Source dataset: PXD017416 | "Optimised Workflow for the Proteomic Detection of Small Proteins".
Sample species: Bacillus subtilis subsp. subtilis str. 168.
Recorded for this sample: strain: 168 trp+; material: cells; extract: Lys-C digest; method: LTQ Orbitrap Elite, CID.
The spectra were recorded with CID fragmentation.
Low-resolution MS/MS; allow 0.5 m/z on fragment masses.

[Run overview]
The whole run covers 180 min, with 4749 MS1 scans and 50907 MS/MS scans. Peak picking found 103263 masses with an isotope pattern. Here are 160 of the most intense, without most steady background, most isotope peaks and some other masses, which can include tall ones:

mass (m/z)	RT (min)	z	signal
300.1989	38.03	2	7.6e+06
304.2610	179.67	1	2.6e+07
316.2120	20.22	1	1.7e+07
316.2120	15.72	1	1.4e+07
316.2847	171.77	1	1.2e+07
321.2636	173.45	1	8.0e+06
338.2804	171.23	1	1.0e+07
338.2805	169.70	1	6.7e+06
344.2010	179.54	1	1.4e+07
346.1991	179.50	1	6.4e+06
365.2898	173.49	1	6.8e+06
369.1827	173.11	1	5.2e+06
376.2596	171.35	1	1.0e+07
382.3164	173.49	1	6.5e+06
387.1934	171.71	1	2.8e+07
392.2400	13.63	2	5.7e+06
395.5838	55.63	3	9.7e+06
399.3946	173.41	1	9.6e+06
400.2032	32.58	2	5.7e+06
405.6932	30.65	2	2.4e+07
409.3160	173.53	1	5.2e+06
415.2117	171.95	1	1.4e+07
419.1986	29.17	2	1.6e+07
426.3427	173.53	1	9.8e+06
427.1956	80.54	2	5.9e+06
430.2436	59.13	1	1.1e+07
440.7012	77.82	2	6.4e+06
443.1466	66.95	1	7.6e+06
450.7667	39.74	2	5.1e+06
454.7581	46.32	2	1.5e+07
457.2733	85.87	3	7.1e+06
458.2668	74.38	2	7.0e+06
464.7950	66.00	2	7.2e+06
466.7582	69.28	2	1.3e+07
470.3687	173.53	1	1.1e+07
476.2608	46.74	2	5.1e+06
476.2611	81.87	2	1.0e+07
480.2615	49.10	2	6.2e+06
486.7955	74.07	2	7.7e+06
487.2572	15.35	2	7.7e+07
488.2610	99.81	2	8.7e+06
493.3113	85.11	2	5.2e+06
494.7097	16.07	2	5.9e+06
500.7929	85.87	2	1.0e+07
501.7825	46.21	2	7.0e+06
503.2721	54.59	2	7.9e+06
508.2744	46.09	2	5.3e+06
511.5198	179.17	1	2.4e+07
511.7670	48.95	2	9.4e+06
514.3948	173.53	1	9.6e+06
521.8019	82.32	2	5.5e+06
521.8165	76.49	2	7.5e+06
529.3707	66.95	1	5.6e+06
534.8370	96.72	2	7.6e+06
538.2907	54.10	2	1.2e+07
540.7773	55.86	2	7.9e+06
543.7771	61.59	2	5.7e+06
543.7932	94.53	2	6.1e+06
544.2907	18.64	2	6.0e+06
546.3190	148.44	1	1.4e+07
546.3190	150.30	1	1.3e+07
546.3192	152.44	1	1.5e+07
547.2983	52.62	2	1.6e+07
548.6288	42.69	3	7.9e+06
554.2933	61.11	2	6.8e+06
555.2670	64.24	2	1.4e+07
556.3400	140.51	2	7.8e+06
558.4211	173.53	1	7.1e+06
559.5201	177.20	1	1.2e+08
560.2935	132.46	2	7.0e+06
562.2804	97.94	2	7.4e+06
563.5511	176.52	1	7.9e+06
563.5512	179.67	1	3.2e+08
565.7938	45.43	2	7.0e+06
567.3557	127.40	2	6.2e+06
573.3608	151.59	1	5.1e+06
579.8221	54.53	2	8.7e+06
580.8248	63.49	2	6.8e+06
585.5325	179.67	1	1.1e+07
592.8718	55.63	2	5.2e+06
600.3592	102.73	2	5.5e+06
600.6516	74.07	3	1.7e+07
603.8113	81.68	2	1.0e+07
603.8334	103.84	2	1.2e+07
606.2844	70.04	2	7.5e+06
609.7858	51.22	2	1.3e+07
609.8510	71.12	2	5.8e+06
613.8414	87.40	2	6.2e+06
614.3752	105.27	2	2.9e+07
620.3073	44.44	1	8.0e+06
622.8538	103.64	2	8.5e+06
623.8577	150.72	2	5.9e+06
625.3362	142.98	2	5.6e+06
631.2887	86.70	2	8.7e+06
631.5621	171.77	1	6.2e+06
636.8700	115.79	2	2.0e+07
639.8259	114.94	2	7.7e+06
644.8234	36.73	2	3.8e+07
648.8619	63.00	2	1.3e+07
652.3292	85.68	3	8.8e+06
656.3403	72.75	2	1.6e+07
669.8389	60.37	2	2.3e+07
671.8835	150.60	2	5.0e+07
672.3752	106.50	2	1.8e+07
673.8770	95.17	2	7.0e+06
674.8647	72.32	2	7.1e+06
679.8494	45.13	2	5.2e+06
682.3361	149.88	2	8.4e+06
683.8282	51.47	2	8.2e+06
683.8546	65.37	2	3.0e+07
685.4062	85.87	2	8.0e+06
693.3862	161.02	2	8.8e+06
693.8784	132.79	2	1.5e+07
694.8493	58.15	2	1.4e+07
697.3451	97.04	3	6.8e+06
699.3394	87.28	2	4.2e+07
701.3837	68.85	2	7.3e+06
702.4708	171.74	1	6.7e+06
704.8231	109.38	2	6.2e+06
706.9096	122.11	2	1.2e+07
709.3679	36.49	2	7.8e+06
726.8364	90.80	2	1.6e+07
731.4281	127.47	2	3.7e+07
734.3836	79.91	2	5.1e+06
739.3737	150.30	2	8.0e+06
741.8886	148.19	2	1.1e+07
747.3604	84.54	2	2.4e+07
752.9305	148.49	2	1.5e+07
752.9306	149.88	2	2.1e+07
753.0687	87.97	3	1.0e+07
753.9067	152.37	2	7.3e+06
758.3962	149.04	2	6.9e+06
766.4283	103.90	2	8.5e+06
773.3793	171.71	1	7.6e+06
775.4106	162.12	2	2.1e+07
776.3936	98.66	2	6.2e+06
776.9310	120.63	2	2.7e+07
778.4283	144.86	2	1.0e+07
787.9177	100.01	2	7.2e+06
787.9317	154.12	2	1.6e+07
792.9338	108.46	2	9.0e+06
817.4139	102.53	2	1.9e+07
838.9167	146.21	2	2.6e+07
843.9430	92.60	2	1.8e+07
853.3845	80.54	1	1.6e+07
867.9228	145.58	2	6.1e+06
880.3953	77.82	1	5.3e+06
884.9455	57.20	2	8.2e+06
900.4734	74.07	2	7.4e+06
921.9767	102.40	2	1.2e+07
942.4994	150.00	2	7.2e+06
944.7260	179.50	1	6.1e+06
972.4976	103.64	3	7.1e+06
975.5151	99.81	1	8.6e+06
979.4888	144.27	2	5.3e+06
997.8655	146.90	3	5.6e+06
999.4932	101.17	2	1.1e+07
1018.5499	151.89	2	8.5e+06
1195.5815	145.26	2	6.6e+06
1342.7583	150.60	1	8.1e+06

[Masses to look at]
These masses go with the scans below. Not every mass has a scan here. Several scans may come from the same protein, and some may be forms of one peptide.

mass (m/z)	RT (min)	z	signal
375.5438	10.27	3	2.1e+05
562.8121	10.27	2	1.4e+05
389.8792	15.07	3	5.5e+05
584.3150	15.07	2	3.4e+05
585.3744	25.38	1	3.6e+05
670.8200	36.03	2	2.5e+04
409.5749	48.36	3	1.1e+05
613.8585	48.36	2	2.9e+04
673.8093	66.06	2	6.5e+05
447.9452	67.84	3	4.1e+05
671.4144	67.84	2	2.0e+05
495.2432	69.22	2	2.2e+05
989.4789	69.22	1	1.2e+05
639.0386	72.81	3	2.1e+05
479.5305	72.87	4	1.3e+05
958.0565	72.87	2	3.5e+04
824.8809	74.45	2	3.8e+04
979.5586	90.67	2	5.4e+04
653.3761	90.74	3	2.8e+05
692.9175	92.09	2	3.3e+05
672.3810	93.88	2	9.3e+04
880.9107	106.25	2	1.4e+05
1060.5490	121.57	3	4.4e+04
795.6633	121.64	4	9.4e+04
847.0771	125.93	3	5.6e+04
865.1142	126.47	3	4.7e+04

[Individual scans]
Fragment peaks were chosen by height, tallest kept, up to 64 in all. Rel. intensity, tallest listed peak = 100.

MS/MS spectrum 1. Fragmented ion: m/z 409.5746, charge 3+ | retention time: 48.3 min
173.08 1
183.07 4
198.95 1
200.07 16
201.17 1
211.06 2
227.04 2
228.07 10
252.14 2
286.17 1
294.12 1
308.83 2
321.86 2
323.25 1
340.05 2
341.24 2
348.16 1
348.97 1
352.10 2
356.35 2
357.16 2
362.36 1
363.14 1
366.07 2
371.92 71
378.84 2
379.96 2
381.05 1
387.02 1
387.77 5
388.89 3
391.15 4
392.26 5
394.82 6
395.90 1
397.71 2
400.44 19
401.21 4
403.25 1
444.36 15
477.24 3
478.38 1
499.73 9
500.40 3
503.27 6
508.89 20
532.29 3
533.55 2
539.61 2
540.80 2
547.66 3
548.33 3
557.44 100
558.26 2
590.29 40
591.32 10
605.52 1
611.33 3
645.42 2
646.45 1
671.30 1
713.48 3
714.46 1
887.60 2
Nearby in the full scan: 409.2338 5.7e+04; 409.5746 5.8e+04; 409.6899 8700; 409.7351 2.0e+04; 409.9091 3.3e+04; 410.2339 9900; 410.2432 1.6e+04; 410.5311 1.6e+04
Peak assignments:
y4: 503.27
y4++: 252.14
y8++: 444.36
y9++ +E: 508.89
y10++ +P: 557.44
y10+++: 371.92
b2 +LP: 211.06
b3 +E: 340.05
b6 +PSS: 611.33
b10++: 540.80
y9-H2O++: 499.73
y10-H2O++: 548.33
a2: 183.07
Likeliest peptide: LPEPSSISLRK
Match confidence: firm
Close rivals: none close

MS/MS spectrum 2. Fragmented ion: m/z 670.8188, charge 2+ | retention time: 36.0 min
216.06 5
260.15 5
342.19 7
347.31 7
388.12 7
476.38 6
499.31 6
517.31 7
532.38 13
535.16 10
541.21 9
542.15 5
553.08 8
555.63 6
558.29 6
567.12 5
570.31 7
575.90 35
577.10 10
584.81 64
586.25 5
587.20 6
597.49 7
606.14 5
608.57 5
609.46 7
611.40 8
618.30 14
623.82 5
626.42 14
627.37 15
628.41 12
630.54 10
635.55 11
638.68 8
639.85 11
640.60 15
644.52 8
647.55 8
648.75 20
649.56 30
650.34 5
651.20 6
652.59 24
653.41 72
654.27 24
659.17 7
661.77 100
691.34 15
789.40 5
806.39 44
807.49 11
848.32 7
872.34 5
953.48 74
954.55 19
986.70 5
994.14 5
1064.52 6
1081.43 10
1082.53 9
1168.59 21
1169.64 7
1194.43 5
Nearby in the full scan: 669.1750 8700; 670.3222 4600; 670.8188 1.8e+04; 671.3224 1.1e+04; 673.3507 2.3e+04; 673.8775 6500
Peak assignments:
y3 +SIK: 347.31
y4 +E: 476.38
y6 +NT: 691.34
y7 +D: 806.39
y8 +F: 953.48
y9++ +Q: 541.21
y10 +S: 1168.59
y10++: 584.81
b4: 388.12
b5 +F: 535.16
b11: 1194.43
y7-NH3: 789.40
y9-H2O++: 532.38
y10-H2O++: 575.90
y11-H2O++: 611.40
b5-H2O: 517.31
b8-NH3: 848.32
b10 or y9: 1081.43
precursor-H2O++: 661.77
y7 13C: 807.49
y8 13C: 954.55
y10 13C: 1169.64
Likeliest peptide: TASQFDNTESIK
Match confidence: firm
Close rivals: none close

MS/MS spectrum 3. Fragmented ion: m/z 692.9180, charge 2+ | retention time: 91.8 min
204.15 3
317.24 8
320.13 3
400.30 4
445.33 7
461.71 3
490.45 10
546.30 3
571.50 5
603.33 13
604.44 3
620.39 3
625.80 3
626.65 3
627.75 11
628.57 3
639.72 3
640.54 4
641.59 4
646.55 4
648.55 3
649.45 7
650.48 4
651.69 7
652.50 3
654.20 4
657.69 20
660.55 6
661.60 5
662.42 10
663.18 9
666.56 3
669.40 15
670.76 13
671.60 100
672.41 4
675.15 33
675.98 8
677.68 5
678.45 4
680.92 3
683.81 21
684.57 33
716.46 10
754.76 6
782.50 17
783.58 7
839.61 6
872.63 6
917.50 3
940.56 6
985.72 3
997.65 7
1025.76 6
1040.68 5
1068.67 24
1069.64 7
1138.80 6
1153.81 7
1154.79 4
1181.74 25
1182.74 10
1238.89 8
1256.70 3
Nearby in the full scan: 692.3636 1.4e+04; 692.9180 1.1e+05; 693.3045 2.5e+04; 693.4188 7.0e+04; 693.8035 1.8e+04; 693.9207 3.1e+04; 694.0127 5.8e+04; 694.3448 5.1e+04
Peak assignments:
y2 +GK: 204.15
y3 +I: 317.24
y5 +GA: 445.33
y6 +T: 546.30
y7 +G: 603.33
y8 +I: 716.46
y10 +GV: 872.63
y11 +I: 985.72
y12++ +R: 571.50
y13++ +L: 627.75
b3 +[Carbamyl]-SLR: 400.30
b6 +IGV: 669.40
b7 +I: 782.50
b8 +G: 839.61
b9 +T: 940.56
b10 +G: 997.65
b11 +A: 1068.67
b12 +I: 1181.74
b13 +G: 1238.89
b10-H2O++: 490.45
a11: 1040.68
precursor-H2O++: 683.81
y7 13C: 604.44
b7 13C: 783.58
b11 13C: 1069.64
b12 13C: 1182.74
Likeliest peptide: [Carbamyl]-SLRIGVIGTGAIGK
Match confidence: good
Close rivals: none close

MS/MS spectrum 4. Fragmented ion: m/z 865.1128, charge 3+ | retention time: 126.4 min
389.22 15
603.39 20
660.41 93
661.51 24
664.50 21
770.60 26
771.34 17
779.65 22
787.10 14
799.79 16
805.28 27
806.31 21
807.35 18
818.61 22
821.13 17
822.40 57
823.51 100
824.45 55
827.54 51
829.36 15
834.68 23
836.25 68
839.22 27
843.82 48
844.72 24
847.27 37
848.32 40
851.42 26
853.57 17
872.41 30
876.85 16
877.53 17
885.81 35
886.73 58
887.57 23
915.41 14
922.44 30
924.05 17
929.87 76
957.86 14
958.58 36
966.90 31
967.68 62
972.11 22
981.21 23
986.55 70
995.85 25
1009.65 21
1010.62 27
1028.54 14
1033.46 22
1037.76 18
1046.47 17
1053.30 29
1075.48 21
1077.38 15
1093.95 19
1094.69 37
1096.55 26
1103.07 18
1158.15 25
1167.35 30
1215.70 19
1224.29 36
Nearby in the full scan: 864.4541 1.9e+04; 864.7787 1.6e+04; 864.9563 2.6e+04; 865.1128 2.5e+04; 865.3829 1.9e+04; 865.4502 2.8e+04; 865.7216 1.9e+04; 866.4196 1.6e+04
Peak assignments:
y3 +QNK: 389.22
y5 +TL: 603.39
y6 +G: 660.41
y7 +Y: 823.51
y8 +V: 922.44
y19++: 1075.48
b16++: 885.81
b17++ +Y: 967.68
b19++ +GT: 1046.47
b20++ +L: 1103.07
b21++ +Q: 1167.35
b22++ +N: 1224.29
b9-NH3: 1028.54
b15-H2O++: 827.54
b19-H2O++: 1037.76
b21-H2O++: 1158.15
y22+++ or b15++: 836.25
y6 13C: 661.51
y7 13C: 824.45
Likeliest peptide: SNELSDQDRGLLTELVYGTLQNK
Match confidence: good
Close rivals: none close

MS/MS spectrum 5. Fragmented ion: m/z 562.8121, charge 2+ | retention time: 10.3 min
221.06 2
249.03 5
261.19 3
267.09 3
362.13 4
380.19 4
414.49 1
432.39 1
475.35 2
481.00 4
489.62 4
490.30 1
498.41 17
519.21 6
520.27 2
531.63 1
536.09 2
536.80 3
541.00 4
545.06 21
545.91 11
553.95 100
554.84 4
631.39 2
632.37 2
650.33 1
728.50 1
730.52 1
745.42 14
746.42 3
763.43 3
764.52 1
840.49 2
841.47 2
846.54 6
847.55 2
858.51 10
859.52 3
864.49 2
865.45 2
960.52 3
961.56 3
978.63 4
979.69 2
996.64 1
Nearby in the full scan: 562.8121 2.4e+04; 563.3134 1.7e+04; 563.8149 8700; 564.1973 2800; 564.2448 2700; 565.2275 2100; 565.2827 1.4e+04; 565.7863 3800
Peak assignments:
y2 +NK: 261.19
y6: 745.42
y7 +I: 858.51
y8++ +H: 498.41
b2 +EH: 267.09
b3 +I: 380.19
b5 +NR: 650.33
b6 +I: 763.43
b7 +T: 864.49
y7-H2O: 840.49
y7-NH3: 841.47
b2-H2O: 249.03
b7-H2O: 846.54
b8-H2O: 960.52
precursor-H2O++: 553.95
b6 13C: 764.52
b7-H2O 13C: 847.55
y7 13C: 859.52
Likeliest peptide: EHINRITNK
Match confidence: firm
Close rivals: none close

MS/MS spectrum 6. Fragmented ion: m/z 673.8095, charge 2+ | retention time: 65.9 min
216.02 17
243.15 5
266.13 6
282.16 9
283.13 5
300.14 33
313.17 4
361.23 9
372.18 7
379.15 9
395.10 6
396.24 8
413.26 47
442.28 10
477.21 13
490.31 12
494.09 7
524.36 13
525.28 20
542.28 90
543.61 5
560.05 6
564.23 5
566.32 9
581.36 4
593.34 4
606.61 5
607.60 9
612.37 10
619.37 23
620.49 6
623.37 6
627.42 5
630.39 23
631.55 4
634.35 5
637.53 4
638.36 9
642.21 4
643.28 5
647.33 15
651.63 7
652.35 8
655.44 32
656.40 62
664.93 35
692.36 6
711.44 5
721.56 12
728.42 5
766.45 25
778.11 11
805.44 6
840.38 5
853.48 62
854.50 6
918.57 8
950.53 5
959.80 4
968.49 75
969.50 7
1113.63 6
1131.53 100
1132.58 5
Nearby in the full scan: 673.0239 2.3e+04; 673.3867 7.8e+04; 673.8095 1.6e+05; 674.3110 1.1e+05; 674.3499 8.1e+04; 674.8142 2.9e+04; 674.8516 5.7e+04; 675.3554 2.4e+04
Peak assignments:
y3 +TIK: 361.23
y4 +E: 490.31
y5 +E: 619.37
y6 +F: 766.45
y7 +S: 853.48
y8 +D: 968.49
y9 +Y: 1131.53
y9++: 566.32
y10++ +N: 623.37
b2 +TN: 216.02
b3 +Y: 379.15
b4 +D: 494.09
b5 +S: 581.36
b6 +F: 728.42
y2-NH3: 243.15
y8-H2O: 950.53
y9-H2O: 1113.63
b4-NH3: 477.21
b5-NH3: 564.23
b7-NH3: 840.38
precursor-H2O++: 664.93
y5 13C: 620.49
y7 13C: 854.50
y9 13C: 1132.58
Likeliest peptide: TNYDSFEETIK
Match confidence: firm
Close rivals: none close

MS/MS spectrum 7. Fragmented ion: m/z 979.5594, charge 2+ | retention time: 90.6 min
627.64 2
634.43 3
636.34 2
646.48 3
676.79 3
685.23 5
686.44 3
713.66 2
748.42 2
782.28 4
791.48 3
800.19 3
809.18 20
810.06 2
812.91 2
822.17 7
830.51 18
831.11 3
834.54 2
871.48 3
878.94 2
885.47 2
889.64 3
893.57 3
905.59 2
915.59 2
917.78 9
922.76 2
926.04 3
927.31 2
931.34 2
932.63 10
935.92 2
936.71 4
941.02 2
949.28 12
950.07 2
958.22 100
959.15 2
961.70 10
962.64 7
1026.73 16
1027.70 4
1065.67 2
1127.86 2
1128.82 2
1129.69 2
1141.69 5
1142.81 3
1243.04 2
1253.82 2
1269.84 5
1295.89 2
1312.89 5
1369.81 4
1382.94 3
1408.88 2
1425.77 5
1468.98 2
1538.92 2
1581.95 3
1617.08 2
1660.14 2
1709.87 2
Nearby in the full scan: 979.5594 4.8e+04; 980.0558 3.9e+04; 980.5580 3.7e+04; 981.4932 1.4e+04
Peak assignments:
y9: 1026.73
y10 +D: 1141.69
y11 +K[Carbamyl]: 1312.89
y12++ +L: 713.66
y14 +PH: 1660.14
y14++: 830.51
b6: 646.48
b8 +K[Carbamyl]D: 932.63
b12: 1369.81
b13 +V: 1468.98
b14 +I: 1581.95
y11-NH3: 1295.89
b8-NH3: 915.59
y9 13C: 1027.70
y10 13C: 1142.81
Likeliest peptide: NALPHLK[Carbamyl]DPQIVVIETK
Match confidence: good
Close rivals: none close

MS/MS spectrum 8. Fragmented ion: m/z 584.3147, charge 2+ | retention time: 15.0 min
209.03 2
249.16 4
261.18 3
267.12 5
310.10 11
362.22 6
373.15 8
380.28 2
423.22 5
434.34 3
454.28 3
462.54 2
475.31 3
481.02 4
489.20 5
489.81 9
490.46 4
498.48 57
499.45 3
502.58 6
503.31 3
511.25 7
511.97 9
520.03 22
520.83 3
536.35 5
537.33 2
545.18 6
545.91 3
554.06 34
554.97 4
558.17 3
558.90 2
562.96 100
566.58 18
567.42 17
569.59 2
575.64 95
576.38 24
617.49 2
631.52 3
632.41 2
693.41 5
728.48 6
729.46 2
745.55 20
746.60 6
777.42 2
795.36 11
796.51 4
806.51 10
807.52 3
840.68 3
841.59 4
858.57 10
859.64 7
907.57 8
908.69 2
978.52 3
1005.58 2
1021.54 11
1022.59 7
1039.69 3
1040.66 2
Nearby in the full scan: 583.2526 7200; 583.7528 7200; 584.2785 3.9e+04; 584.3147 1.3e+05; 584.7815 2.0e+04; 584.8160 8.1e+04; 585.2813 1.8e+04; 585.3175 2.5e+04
Compared with scan 5, the neutral mass is about 43.01 Da heavier. Shared peaks include scan 5's y2, y6, y7 and y8++. Shifted by that mass: that scan's b2 to 310.10, b3 to 423.22, b5 to 693.41, b6 to 806.51, b7 to 907.57.
Peak assignments:
y2 +NK: 261.18
y3 +T: 362.22
y4 +I: 475.31
y5 +R: 631.52
y6 +N: 745.55
y7 +I: 858.57
y8++ +H: 498.48
b2 +[Carbamyl]-EH: 310.10
b3 +I: 423.22
b4 +N: 537.33
b5 +R: 693.41
b6 +I: 806.51
b7 +T: 907.57
b8 +N: 1021.54
y6-NH3: 728.48
y7-NH3: 841.59
precursor-H2O++: 575.64
y6-NH3 13C: 729.46
y6 13C: 746.60
b6 13C: 807.52
y7 13C: 859.64
b7 13C: 908.69
b8 13C: 1022.59
Likeliest peptide: [Carbamyl]-EHINRITNK
Match confidence: good
Close rivals: none close

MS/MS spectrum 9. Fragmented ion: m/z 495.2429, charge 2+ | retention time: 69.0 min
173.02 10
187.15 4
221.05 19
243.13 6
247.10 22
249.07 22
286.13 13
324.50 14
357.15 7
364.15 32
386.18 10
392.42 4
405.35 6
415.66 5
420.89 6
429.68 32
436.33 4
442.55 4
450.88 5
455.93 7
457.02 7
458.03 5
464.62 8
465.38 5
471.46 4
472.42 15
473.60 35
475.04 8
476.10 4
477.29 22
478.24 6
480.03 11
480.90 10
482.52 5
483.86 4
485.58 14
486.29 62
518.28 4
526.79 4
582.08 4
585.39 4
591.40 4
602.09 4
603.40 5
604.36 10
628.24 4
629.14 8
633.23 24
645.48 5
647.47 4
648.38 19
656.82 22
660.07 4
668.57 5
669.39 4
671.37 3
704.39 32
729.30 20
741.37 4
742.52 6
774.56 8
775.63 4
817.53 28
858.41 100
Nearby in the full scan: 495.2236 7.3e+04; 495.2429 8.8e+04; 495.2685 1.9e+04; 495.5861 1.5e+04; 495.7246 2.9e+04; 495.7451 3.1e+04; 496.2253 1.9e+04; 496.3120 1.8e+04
Peak assignments:
y3 +EEK: 405.35
y4 +I: 518.28
y5 +D: 633.23
y6 +A: 704.39
y7 +I: 817.53
b1 +[Carbamyl]-E: 173.02
b2 +I: 286.13
b3 +A: 357.15
b4 +D: 472.42
b5 +I: 585.39
precursor-H2O++: 486.29
Likeliest peptide: [Carbamyl]-EIADIEEK
Match confidence: good
Close rivals: none close

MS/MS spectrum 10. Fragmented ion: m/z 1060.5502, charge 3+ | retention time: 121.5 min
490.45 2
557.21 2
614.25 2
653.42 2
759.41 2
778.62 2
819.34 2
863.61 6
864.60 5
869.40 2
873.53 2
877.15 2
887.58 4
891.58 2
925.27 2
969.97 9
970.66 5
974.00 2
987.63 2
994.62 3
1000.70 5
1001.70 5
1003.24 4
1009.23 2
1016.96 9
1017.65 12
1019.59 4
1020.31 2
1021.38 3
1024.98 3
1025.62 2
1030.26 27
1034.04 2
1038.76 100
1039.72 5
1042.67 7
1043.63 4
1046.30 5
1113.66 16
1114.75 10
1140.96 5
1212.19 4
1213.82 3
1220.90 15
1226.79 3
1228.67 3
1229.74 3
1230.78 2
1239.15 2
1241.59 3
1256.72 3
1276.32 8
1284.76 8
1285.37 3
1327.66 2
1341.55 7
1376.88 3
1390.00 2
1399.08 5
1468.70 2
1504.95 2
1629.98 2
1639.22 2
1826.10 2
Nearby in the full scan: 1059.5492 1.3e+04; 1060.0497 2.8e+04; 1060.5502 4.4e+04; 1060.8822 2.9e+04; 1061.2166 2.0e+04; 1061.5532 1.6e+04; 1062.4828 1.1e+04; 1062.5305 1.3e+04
Peak assignments:
y8: 887.58
y9 +E: 1016.96
y10 +P: 1113.66
y11 +L: 1226.79
y18++: 969.97
y19++ +V: 1019.59
y21++ +EI: 1140.96
y22++ +C[Carbamidomethyl]: 1220.90
y23++ +Q: 1284.76
y24++ +I: 1341.55
y25++ +D: 1399.08
b10: 1241.59
b18++: 1034.04
b22++: 1239.15
y10 13C: 1114.75
Likeliest peptide: YGYDIQC[Carbamidomethyl]EIVGEDGIIKLPEPSSISLRK
Match confidence: firm
Close rivals: none close

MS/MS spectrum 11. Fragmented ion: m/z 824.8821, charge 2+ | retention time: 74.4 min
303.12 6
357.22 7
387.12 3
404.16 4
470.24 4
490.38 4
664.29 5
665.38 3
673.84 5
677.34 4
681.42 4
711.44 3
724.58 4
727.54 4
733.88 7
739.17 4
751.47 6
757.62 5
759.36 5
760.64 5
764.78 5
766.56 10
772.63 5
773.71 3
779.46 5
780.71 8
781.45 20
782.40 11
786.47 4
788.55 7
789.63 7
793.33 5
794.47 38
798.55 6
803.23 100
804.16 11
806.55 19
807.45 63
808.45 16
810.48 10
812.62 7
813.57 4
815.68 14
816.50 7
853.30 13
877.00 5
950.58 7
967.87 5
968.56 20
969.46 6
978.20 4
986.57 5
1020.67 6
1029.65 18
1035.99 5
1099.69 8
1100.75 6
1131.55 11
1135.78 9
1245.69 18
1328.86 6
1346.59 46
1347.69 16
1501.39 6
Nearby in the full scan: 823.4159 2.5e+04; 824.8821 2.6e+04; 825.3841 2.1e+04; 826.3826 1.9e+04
Relative to scan 6, this peptide measures about 302.15 Da heavier. The peaks in common include scan 6's y6, y7, y8 and y9. Moved by the same mass: scan 6's b3 to 681.42 (b5 here).
Peak assignments:
y6: 766.56
y7 +S: 853.30
y8 +D: 968.56
y9 +Y: 1131.55
y10 +N: 1245.69
y11 +T: 1346.59
y11++: 673.84
b2 +MK[Carbamyl]: 303.12
b3 +T: 404.16
b5 +NY: 681.42
y8-H2O: 950.58
b3-NH3: 387.12
b5-NH3: 664.29
b6-NH3: 779.46
precursor-H2O++: 815.68
y8 13C: 969.46
y11 13C: 1347.69
Likeliest peptide: MK[Carbamyl]TNYDSFEETIK
Match confidence: tentative
Close rivals: [Carbamyl]-MKTNYDSFEETIK - speculative

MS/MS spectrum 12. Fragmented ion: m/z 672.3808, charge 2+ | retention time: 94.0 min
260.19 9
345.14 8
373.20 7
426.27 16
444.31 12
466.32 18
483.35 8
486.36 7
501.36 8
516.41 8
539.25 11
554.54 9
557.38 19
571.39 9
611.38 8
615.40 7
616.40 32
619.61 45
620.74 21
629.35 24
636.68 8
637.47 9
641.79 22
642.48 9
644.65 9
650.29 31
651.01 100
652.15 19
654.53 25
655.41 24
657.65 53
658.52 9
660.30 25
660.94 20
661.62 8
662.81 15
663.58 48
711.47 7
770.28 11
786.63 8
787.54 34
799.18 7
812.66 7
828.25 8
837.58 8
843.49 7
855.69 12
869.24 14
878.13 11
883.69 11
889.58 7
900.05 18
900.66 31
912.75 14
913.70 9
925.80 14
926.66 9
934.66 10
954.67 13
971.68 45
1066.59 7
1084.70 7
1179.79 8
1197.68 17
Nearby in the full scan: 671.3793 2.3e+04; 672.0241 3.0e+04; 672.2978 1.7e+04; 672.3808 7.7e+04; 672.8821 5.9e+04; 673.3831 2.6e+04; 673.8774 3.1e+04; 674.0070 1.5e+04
Peak assignments:
y4: 501.36
y5 +D: 616.40
y6 +K[Carbamyl]: 787.54
y7 +L: 900.66
y8 +A: 971.68
y10++ +GL: 571.39
b4: 373.20
b5 +A: 444.31
b6 +L: 557.38
b8 +K[Carbamyl]D: 843.49
b11 +QLI: 1197.68
y4-H2O: 483.35
y8-NH3: 954.67
b5-H2O: 426.27
b7-NH3: 711.47
b10-H2O: 1066.59
b11-H2O: 1179.79
b3 or y2: 260.19
precursor-H2O++: 663.58
Likeliest peptide: SDGLALK[Carbamyl]DQLIK
Match confidence: good
Close rivals: none close

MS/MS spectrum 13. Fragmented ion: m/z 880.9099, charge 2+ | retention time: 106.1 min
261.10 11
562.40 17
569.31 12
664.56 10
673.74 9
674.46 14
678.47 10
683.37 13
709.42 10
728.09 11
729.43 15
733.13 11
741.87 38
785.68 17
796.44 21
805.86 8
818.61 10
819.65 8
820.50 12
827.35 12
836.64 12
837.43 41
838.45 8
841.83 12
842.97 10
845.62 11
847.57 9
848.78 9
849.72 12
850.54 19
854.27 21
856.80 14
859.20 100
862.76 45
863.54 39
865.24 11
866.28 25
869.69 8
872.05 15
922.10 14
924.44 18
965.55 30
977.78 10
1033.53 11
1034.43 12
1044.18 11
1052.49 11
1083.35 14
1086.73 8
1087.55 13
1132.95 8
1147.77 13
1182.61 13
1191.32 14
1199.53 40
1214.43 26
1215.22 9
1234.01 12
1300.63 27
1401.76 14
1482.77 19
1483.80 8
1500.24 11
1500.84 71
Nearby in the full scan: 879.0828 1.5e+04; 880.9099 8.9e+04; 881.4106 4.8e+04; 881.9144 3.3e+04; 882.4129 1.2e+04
Peak assignments:
y2 +QN: 261.10
y5 +TTV: 562.40
y6 +F: 709.42
y7 +S: 796.44
y8 +Q: 924.44
y9 +Y: 1087.55
b5: 674.46
b6 +Y: 837.43
b7 +Q: 965.55
b8 +S: 1052.49
b9 +F: 1199.53
b10 +T: 1300.63
b11 +T: 1401.76
b12 +V: 1500.84
b6-NH3: 820.50
b9-NH3: 1182.61
b12-H2O: 1482.77
b13-H2O++: 805.86
precursor-H2O++: 872.05
b6 13C: 838.45
Likeliest peptide: [Carbamyl]-EKPEFYQSFTTVQN
Match confidence: good
Close rivals: none close

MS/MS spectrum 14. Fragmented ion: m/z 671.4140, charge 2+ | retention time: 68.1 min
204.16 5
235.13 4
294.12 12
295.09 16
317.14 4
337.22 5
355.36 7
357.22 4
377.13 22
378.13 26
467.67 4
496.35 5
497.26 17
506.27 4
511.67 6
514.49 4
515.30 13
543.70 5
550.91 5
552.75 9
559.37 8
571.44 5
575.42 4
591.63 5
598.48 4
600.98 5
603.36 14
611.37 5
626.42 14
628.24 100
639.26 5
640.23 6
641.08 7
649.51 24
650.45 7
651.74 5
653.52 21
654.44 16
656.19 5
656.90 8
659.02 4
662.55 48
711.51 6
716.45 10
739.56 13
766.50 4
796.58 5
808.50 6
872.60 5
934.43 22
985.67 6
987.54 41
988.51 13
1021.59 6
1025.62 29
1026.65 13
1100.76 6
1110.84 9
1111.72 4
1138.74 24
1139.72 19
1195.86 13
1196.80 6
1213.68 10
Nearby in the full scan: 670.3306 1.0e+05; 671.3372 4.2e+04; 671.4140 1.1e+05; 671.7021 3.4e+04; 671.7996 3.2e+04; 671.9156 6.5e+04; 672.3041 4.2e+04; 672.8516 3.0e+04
Relative to scan 3, this peptide measures about 43.01 Da lighter. Shared peaks include scan 3's y2, y3, y7, y8, y10, y11, y12++ and y13++. Moved by the same mass: that scan's b3 to 357.22, b6 to 626.42, b7 to 739.56, b8 to 796.58, b11 to 1025.62.
Peak assignments:
y2 +GK: 204.16
y3 +I: 317.14
y7: 603.36
y8 +I: 716.45
y10 +GV: 872.60
y11 +I: 985.67
y12++ +R: 571.44
y13++ +L: 628.24
b3 +SLR: 357.22
b6 +IGV: 626.42
b7 +I: 739.56
b8 +G: 796.58
b11 +TGA: 1025.62
b12 +I: 1138.74
b13 +G: 1195.86
a7: 711.51
precursor-H2O++: 662.55
b11 13C: 1026.65
b12 13C: 1139.72
b13 13C: 1196.80
Likeliest peptide: SLRIGVIGTGAIGK
Match confidence: firm
Close rivals: none close

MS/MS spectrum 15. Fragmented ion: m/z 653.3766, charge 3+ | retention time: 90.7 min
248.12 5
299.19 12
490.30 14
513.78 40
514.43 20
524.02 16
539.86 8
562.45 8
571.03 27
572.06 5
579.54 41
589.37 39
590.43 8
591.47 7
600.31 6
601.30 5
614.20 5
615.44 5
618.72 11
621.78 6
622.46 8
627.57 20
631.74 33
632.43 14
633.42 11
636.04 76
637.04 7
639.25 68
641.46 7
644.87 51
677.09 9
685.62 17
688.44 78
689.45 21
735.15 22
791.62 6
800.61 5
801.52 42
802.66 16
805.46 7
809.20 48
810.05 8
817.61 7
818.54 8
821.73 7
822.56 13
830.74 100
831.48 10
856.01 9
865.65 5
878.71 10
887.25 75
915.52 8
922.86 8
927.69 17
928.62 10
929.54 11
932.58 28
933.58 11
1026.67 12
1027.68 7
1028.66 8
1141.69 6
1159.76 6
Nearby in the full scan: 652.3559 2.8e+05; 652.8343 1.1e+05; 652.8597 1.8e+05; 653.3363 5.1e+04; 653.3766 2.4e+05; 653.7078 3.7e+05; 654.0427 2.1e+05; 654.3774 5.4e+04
Peak assignments:
y2 +TK: 248.12
y4 +IE: 490.30
y5 +V: 589.37
y6 +V: 688.44
y7 +I: 801.52
y8 +Q: 929.54
y9 +P: 1026.67
y9++: 513.78
y10 +D: 1141.69
y14++: 830.74
y15++ +L: 887.25
y16++ +A: 922.86
b3 +NAL: 299.19
b7: 817.61
b8 +D: 932.58
b10++ +PQ: 579.54
b11++ +I: 636.04
b12++ +V: 685.62
b13++ +V: 735.15
b14++ +I: 791.62
b15++ +E: 856.01
y10-H2O++: 562.45
b8-NH3: 915.52
y5 13C: 590.43
y6 13C: 689.45
y7 13C: 802.66
b8 13C: 933.58
y9 13C: 1027.68
Likeliest peptide: NALPHLK[Carbamyl]DPQIVVIETK
Match confidence: speculative
Close rivals: [Carbamyl]-NALPHLKDPQIVVIETK - speculative

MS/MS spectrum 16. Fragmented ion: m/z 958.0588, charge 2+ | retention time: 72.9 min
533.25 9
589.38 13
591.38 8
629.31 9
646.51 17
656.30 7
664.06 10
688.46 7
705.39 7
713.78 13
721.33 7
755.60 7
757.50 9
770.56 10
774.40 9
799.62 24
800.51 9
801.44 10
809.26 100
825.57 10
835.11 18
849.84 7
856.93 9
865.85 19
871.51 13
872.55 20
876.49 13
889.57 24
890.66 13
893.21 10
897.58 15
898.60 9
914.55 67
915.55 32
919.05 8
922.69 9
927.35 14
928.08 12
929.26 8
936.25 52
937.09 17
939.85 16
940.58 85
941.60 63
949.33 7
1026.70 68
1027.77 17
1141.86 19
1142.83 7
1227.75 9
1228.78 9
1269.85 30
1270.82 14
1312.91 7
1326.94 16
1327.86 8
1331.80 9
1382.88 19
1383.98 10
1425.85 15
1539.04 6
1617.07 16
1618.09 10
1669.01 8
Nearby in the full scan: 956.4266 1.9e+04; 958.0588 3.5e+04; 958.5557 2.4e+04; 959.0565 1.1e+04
Relative to scan 7, the neutral mass is about 43.00 Da lighter. The peaks in common include scan 7's b6, y9 and y10. Moved by the same mass: that scan's b8 to 889.57, b12 to 1326.94, b13 to 1425.85, b14 to 1539.04, y11 to 1269.85.
Peak assignments:
y5: 589.38
y6 +V: 688.46
y9 +PQI: 1026.70
y10 +D: 1141.86
y11 +K: 1269.85
y12 +L: 1382.88
y14 +PH: 1617.07
y14++: 809.26
y15++ +L: 865.85
b5: 533.25
b6 +L: 646.51
b8 +KD: 889.57
b11 +PQI: 1227.75
b12 +V: 1326.94
b12++: 664.06
b13 +V: 1425.85
b14 +I: 1539.04
b7-NH3: 757.50
b8-H2O: 871.51
b8-NH3: 872.55
precursor-H2O++: 949.33
b8 13C: 890.66
y9 13C: 1027.77
y10 13C: 1142.83
b11 13C: 1228.78
y11 13C: 1270.82
b12 13C: 1327.86
y12 13C: 1383.98
y14 13C: 1618.09
Likeliest peptide: NALPHLKDPQIVVIETK
Match confidence: firm
Close rivals: none close

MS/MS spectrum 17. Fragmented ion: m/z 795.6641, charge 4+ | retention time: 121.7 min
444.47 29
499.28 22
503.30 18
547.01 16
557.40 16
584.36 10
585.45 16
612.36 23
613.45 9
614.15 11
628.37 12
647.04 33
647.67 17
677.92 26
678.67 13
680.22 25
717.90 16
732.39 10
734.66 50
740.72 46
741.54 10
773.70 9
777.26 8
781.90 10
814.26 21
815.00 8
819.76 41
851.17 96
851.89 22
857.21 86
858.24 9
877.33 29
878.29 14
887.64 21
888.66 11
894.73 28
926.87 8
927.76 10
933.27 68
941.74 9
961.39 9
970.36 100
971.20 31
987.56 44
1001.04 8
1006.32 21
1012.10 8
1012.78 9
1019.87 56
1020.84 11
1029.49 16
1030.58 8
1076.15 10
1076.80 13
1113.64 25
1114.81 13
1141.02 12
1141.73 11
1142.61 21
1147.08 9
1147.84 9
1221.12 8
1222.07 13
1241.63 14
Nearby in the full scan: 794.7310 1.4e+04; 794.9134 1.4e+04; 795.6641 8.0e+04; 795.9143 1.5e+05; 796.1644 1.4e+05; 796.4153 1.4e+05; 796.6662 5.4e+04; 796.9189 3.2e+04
The same neutral mass as scan 10, at another charge and at about the same time. Shared peaks include scan 10's b10, y8, y10, y18++, y19++ and y21++.
Peak assignments:
y4: 503.30
y8: 887.64
y8++: 444.47
y10 +PE: 1113.64
y10++: 557.40
y11++ +L: 614.15
y13++ +IK: 734.66
y15++ +GI: 819.76
y16++ +D: 877.33
y17++ +E: 941.74
y18++ +G: 970.36
y18+++: 647.04
y19++ +V: 1019.87
y20++ +I: 1076.15
y21++ +E: 1141.02
y26+++: 987.56
b4: 499.28
b5 +I: 612.36
b8 +QC[Carbamidomethyl]E: 1029.49
b9 +I: 1142.61
b10 +V: 1241.63
b20++: 1147.08
b27+++: 1012.10
a5: 584.36
b15++ or y23+++: 857.21
b5 13C: 613.45
y8 13C: 888.66
b8 13C: 1030.58
y10 13C: 1114.81
Likeliest peptide: YGYDIQC[Carbamidomethyl]EIVGEDGIIKLPEPSSISLRK
Match confidence: firm
Close rivals: none close

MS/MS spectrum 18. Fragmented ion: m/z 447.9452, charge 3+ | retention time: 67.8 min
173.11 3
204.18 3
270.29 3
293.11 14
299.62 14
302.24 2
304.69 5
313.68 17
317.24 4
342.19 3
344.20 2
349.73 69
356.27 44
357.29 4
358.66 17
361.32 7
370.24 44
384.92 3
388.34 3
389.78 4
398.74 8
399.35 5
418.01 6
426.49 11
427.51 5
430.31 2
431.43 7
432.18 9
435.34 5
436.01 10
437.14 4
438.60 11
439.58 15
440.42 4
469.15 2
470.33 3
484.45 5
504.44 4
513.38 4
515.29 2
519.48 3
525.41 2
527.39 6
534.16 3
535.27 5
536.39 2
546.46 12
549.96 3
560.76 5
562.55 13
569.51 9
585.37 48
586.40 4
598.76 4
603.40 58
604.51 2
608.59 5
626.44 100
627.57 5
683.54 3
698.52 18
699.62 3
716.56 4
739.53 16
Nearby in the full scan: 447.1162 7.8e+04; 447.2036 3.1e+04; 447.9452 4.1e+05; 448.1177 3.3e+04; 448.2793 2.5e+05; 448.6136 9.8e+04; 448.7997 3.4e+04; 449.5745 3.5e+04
Same neutral mass as scan 14, in a different charge state and at about the same time. Recurring here: scan 14's b6, b7, y2, y3, y7 and y8.
Peak assignments:
y2 +GK: 204.18
y3 +I: 317.24
y4 +A: 388.34
y6 +TG: 546.46
y7 +G: 603.40
y7++: 302.24
y8 +I: 716.56
y8++: 358.66
b4: 470.33
b5 +G: 527.39
b6 +V: 626.44
b6++: 313.68
b7 +I: 739.53
b11++: 513.38
y8-H2O++: 349.73
y12-H2O++: 562.55
b7++ or y4-H2O: 370.24
y7 13C: 604.51
b6 13C: 627.57
Likeliest peptide: SLRIGVIGTGAIGK
Match confidence: firm
Close rivals: none close

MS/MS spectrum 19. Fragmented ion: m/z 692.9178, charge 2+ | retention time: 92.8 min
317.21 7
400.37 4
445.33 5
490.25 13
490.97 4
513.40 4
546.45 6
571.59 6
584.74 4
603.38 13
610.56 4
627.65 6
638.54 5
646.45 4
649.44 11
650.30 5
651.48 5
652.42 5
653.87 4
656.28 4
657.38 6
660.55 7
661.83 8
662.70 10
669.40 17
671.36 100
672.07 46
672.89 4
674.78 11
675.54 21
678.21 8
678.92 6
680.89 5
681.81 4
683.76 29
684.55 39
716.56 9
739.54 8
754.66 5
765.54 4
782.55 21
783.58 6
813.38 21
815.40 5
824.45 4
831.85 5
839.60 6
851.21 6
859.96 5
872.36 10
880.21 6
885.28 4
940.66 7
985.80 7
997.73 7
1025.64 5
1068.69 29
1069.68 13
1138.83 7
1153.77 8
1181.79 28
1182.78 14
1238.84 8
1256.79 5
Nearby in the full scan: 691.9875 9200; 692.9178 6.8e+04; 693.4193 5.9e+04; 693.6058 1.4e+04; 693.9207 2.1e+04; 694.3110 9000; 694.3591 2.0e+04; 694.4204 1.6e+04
The same precursor as scan 3. Shared peaks include that scan's y3, y5, y6, y7, y8, y10, y11 and y12++.
Peak assignments:
y3 +IGK: 317.21
y5 +GA: 445.33
y6 +T: 546.45
y7 +G: 603.38
y8 +I: 716.56
y10 +GV: 872.36
y11 +I: 985.80
y12++ +R: 571.59
b3 +[Carbamyl]-SLR: 400.37
b4 +I: 513.40
b6 +GV: 669.40
b7 +I: 782.55
b8 +G: 839.60
b9 +T: 940.66
b10 +G: 997.73
b11 +A: 1068.69
b12 +I: 1181.79
b13 +G: 1238.84
b6-NH3: 652.42
b7-NH3: 765.54
a12: 1153.77
precursor-H2O++: 683.76
b7 13C: 783.58
b11 13C: 1069.68
b12 13C: 1182.78
Likeliest peptide: [Carbamyl]-SLRIGVIGTGAIGK
Match confidence: fair
Close rivals: none close

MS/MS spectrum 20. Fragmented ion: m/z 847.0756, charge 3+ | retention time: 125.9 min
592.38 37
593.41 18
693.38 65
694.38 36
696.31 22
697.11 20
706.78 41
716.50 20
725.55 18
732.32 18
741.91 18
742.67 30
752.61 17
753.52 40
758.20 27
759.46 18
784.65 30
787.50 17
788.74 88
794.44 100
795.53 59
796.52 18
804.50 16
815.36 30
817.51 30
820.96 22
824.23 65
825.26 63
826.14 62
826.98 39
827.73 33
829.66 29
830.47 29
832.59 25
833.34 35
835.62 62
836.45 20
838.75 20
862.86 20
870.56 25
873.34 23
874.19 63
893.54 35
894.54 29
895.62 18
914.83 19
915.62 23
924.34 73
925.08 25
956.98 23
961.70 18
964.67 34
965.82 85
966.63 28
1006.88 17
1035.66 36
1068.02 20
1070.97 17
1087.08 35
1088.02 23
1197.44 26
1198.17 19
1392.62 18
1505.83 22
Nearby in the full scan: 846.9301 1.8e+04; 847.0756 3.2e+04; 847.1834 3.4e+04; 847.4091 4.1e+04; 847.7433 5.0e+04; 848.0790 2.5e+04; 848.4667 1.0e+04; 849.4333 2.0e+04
Peak assignments:
y5: 592.38
y6 +T: 693.38
y7 +T: 794.44
y8 +V: 893.54
y9 +A: 964.67
y10 +A: 1035.66
y14++: 742.67
y15++ +W: 835.62
b9: 870.56
b13++: 696.31
b15++ +IA: 788.74
b16++ +A: 824.23
b18++ +VT: 924.34
b23++: 1197.44
y5 13C: 593.41
y6 13C: 694.38
y7 13C: 795.53
Likeliest peptide: [Carbamyl]-KGEVSGPTAWDGYIAAVTTDAC[Carbamidomethyl]VK
Match confidence: speculative
Close rivals: K[Carbamyl]GEVSGPTAWDGYIAAVTTDAC[Carbamidomethyl]VK - speculative

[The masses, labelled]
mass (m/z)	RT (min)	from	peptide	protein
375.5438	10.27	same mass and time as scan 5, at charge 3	EHINRITNK	iolG
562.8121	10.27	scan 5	EHINRITNK	iolG
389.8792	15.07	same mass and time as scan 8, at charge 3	[Carbamyl]-EHINRITNK	iolG
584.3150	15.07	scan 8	[Carbamyl]-EHINRITNK	iolG
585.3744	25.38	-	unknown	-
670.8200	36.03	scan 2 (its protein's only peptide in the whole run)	TASQFDNTESIK	yxaF (rests on one peptide)
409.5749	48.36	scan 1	LPEPSSISLRK	iolG
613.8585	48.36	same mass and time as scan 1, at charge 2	LPEPSSISLRK	iolG
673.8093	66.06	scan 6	TNYDSFEETIK	yhaH
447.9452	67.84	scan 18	SLRIGVIGTGAIGK	iolG
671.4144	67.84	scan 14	SLRIGVIGTGAIGK	iolG
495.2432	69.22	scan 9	[Carbamyl]-EIADIEEK	yhaH
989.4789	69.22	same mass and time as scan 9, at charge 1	[Carbamyl]-EIADIEEK	yhaH
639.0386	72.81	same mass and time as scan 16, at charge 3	NALPHLKDPQIVVIETK	iolG
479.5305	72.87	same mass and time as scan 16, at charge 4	NALPHLKDPQIVVIETK	iolG
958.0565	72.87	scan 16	NALPHLKDPQIVVIETK	iolG
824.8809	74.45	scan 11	MK[Carbamyl]TNYDSFEETIK (site uncertain)	yhaH
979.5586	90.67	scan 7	NALPHLK[Carbamyl]DPQIVVIETK	iolG
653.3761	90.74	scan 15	NALPHLK[Carbamyl]DPQIVVIETK (only a guess)	iolG, if the peptide is right
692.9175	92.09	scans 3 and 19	[Carbamyl]-SLRIGVIGTGAIGK	iolG
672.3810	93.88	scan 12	SDGLALK[Carbamyl]DQLIK	yhaH
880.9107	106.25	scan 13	[Carbamyl]-EKPEFYQSFTTVQN	iolG
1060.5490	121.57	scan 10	YGYDIQC[Carbamidomethyl]EIVGEDGIIKLPEPSSISLRK	iolG
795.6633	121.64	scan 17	YGYDIQC[Carbamidomethyl]EIVGEDGIIKLPEPSSISLRK	iolG
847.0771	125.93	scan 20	[Carbamyl]-KGEVSGPTAWDGYIAAVTTDAC[Carbamidomethyl]VK (only a guess)	iolG, if the peptide is right
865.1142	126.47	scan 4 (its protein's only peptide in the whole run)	SNELSDQDRGLLTELVYGTLQNK	rsmB (rests on one peptide)

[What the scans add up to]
- Scans 1, 3, 5, 7, 8, 10, 13, 14, 16, 17 and 18: 6 peptides of Inositol 2-dehydrogenase/D-chiro-inositol 3-dehydrogenase (iolG, P26935). These scans cover residues 2-24, 202-218, 233-260 and 331-344 of its 344 residues. Scans 15, 19 and 20 may belong here too.
- Scans 6, 9, 11 and 12: 4 peptides of Uncharacterized membrane protein YhaH (yhaH, O07516). These scans cover residues 37-49, 53-64 and 101-108 of its 118 residues.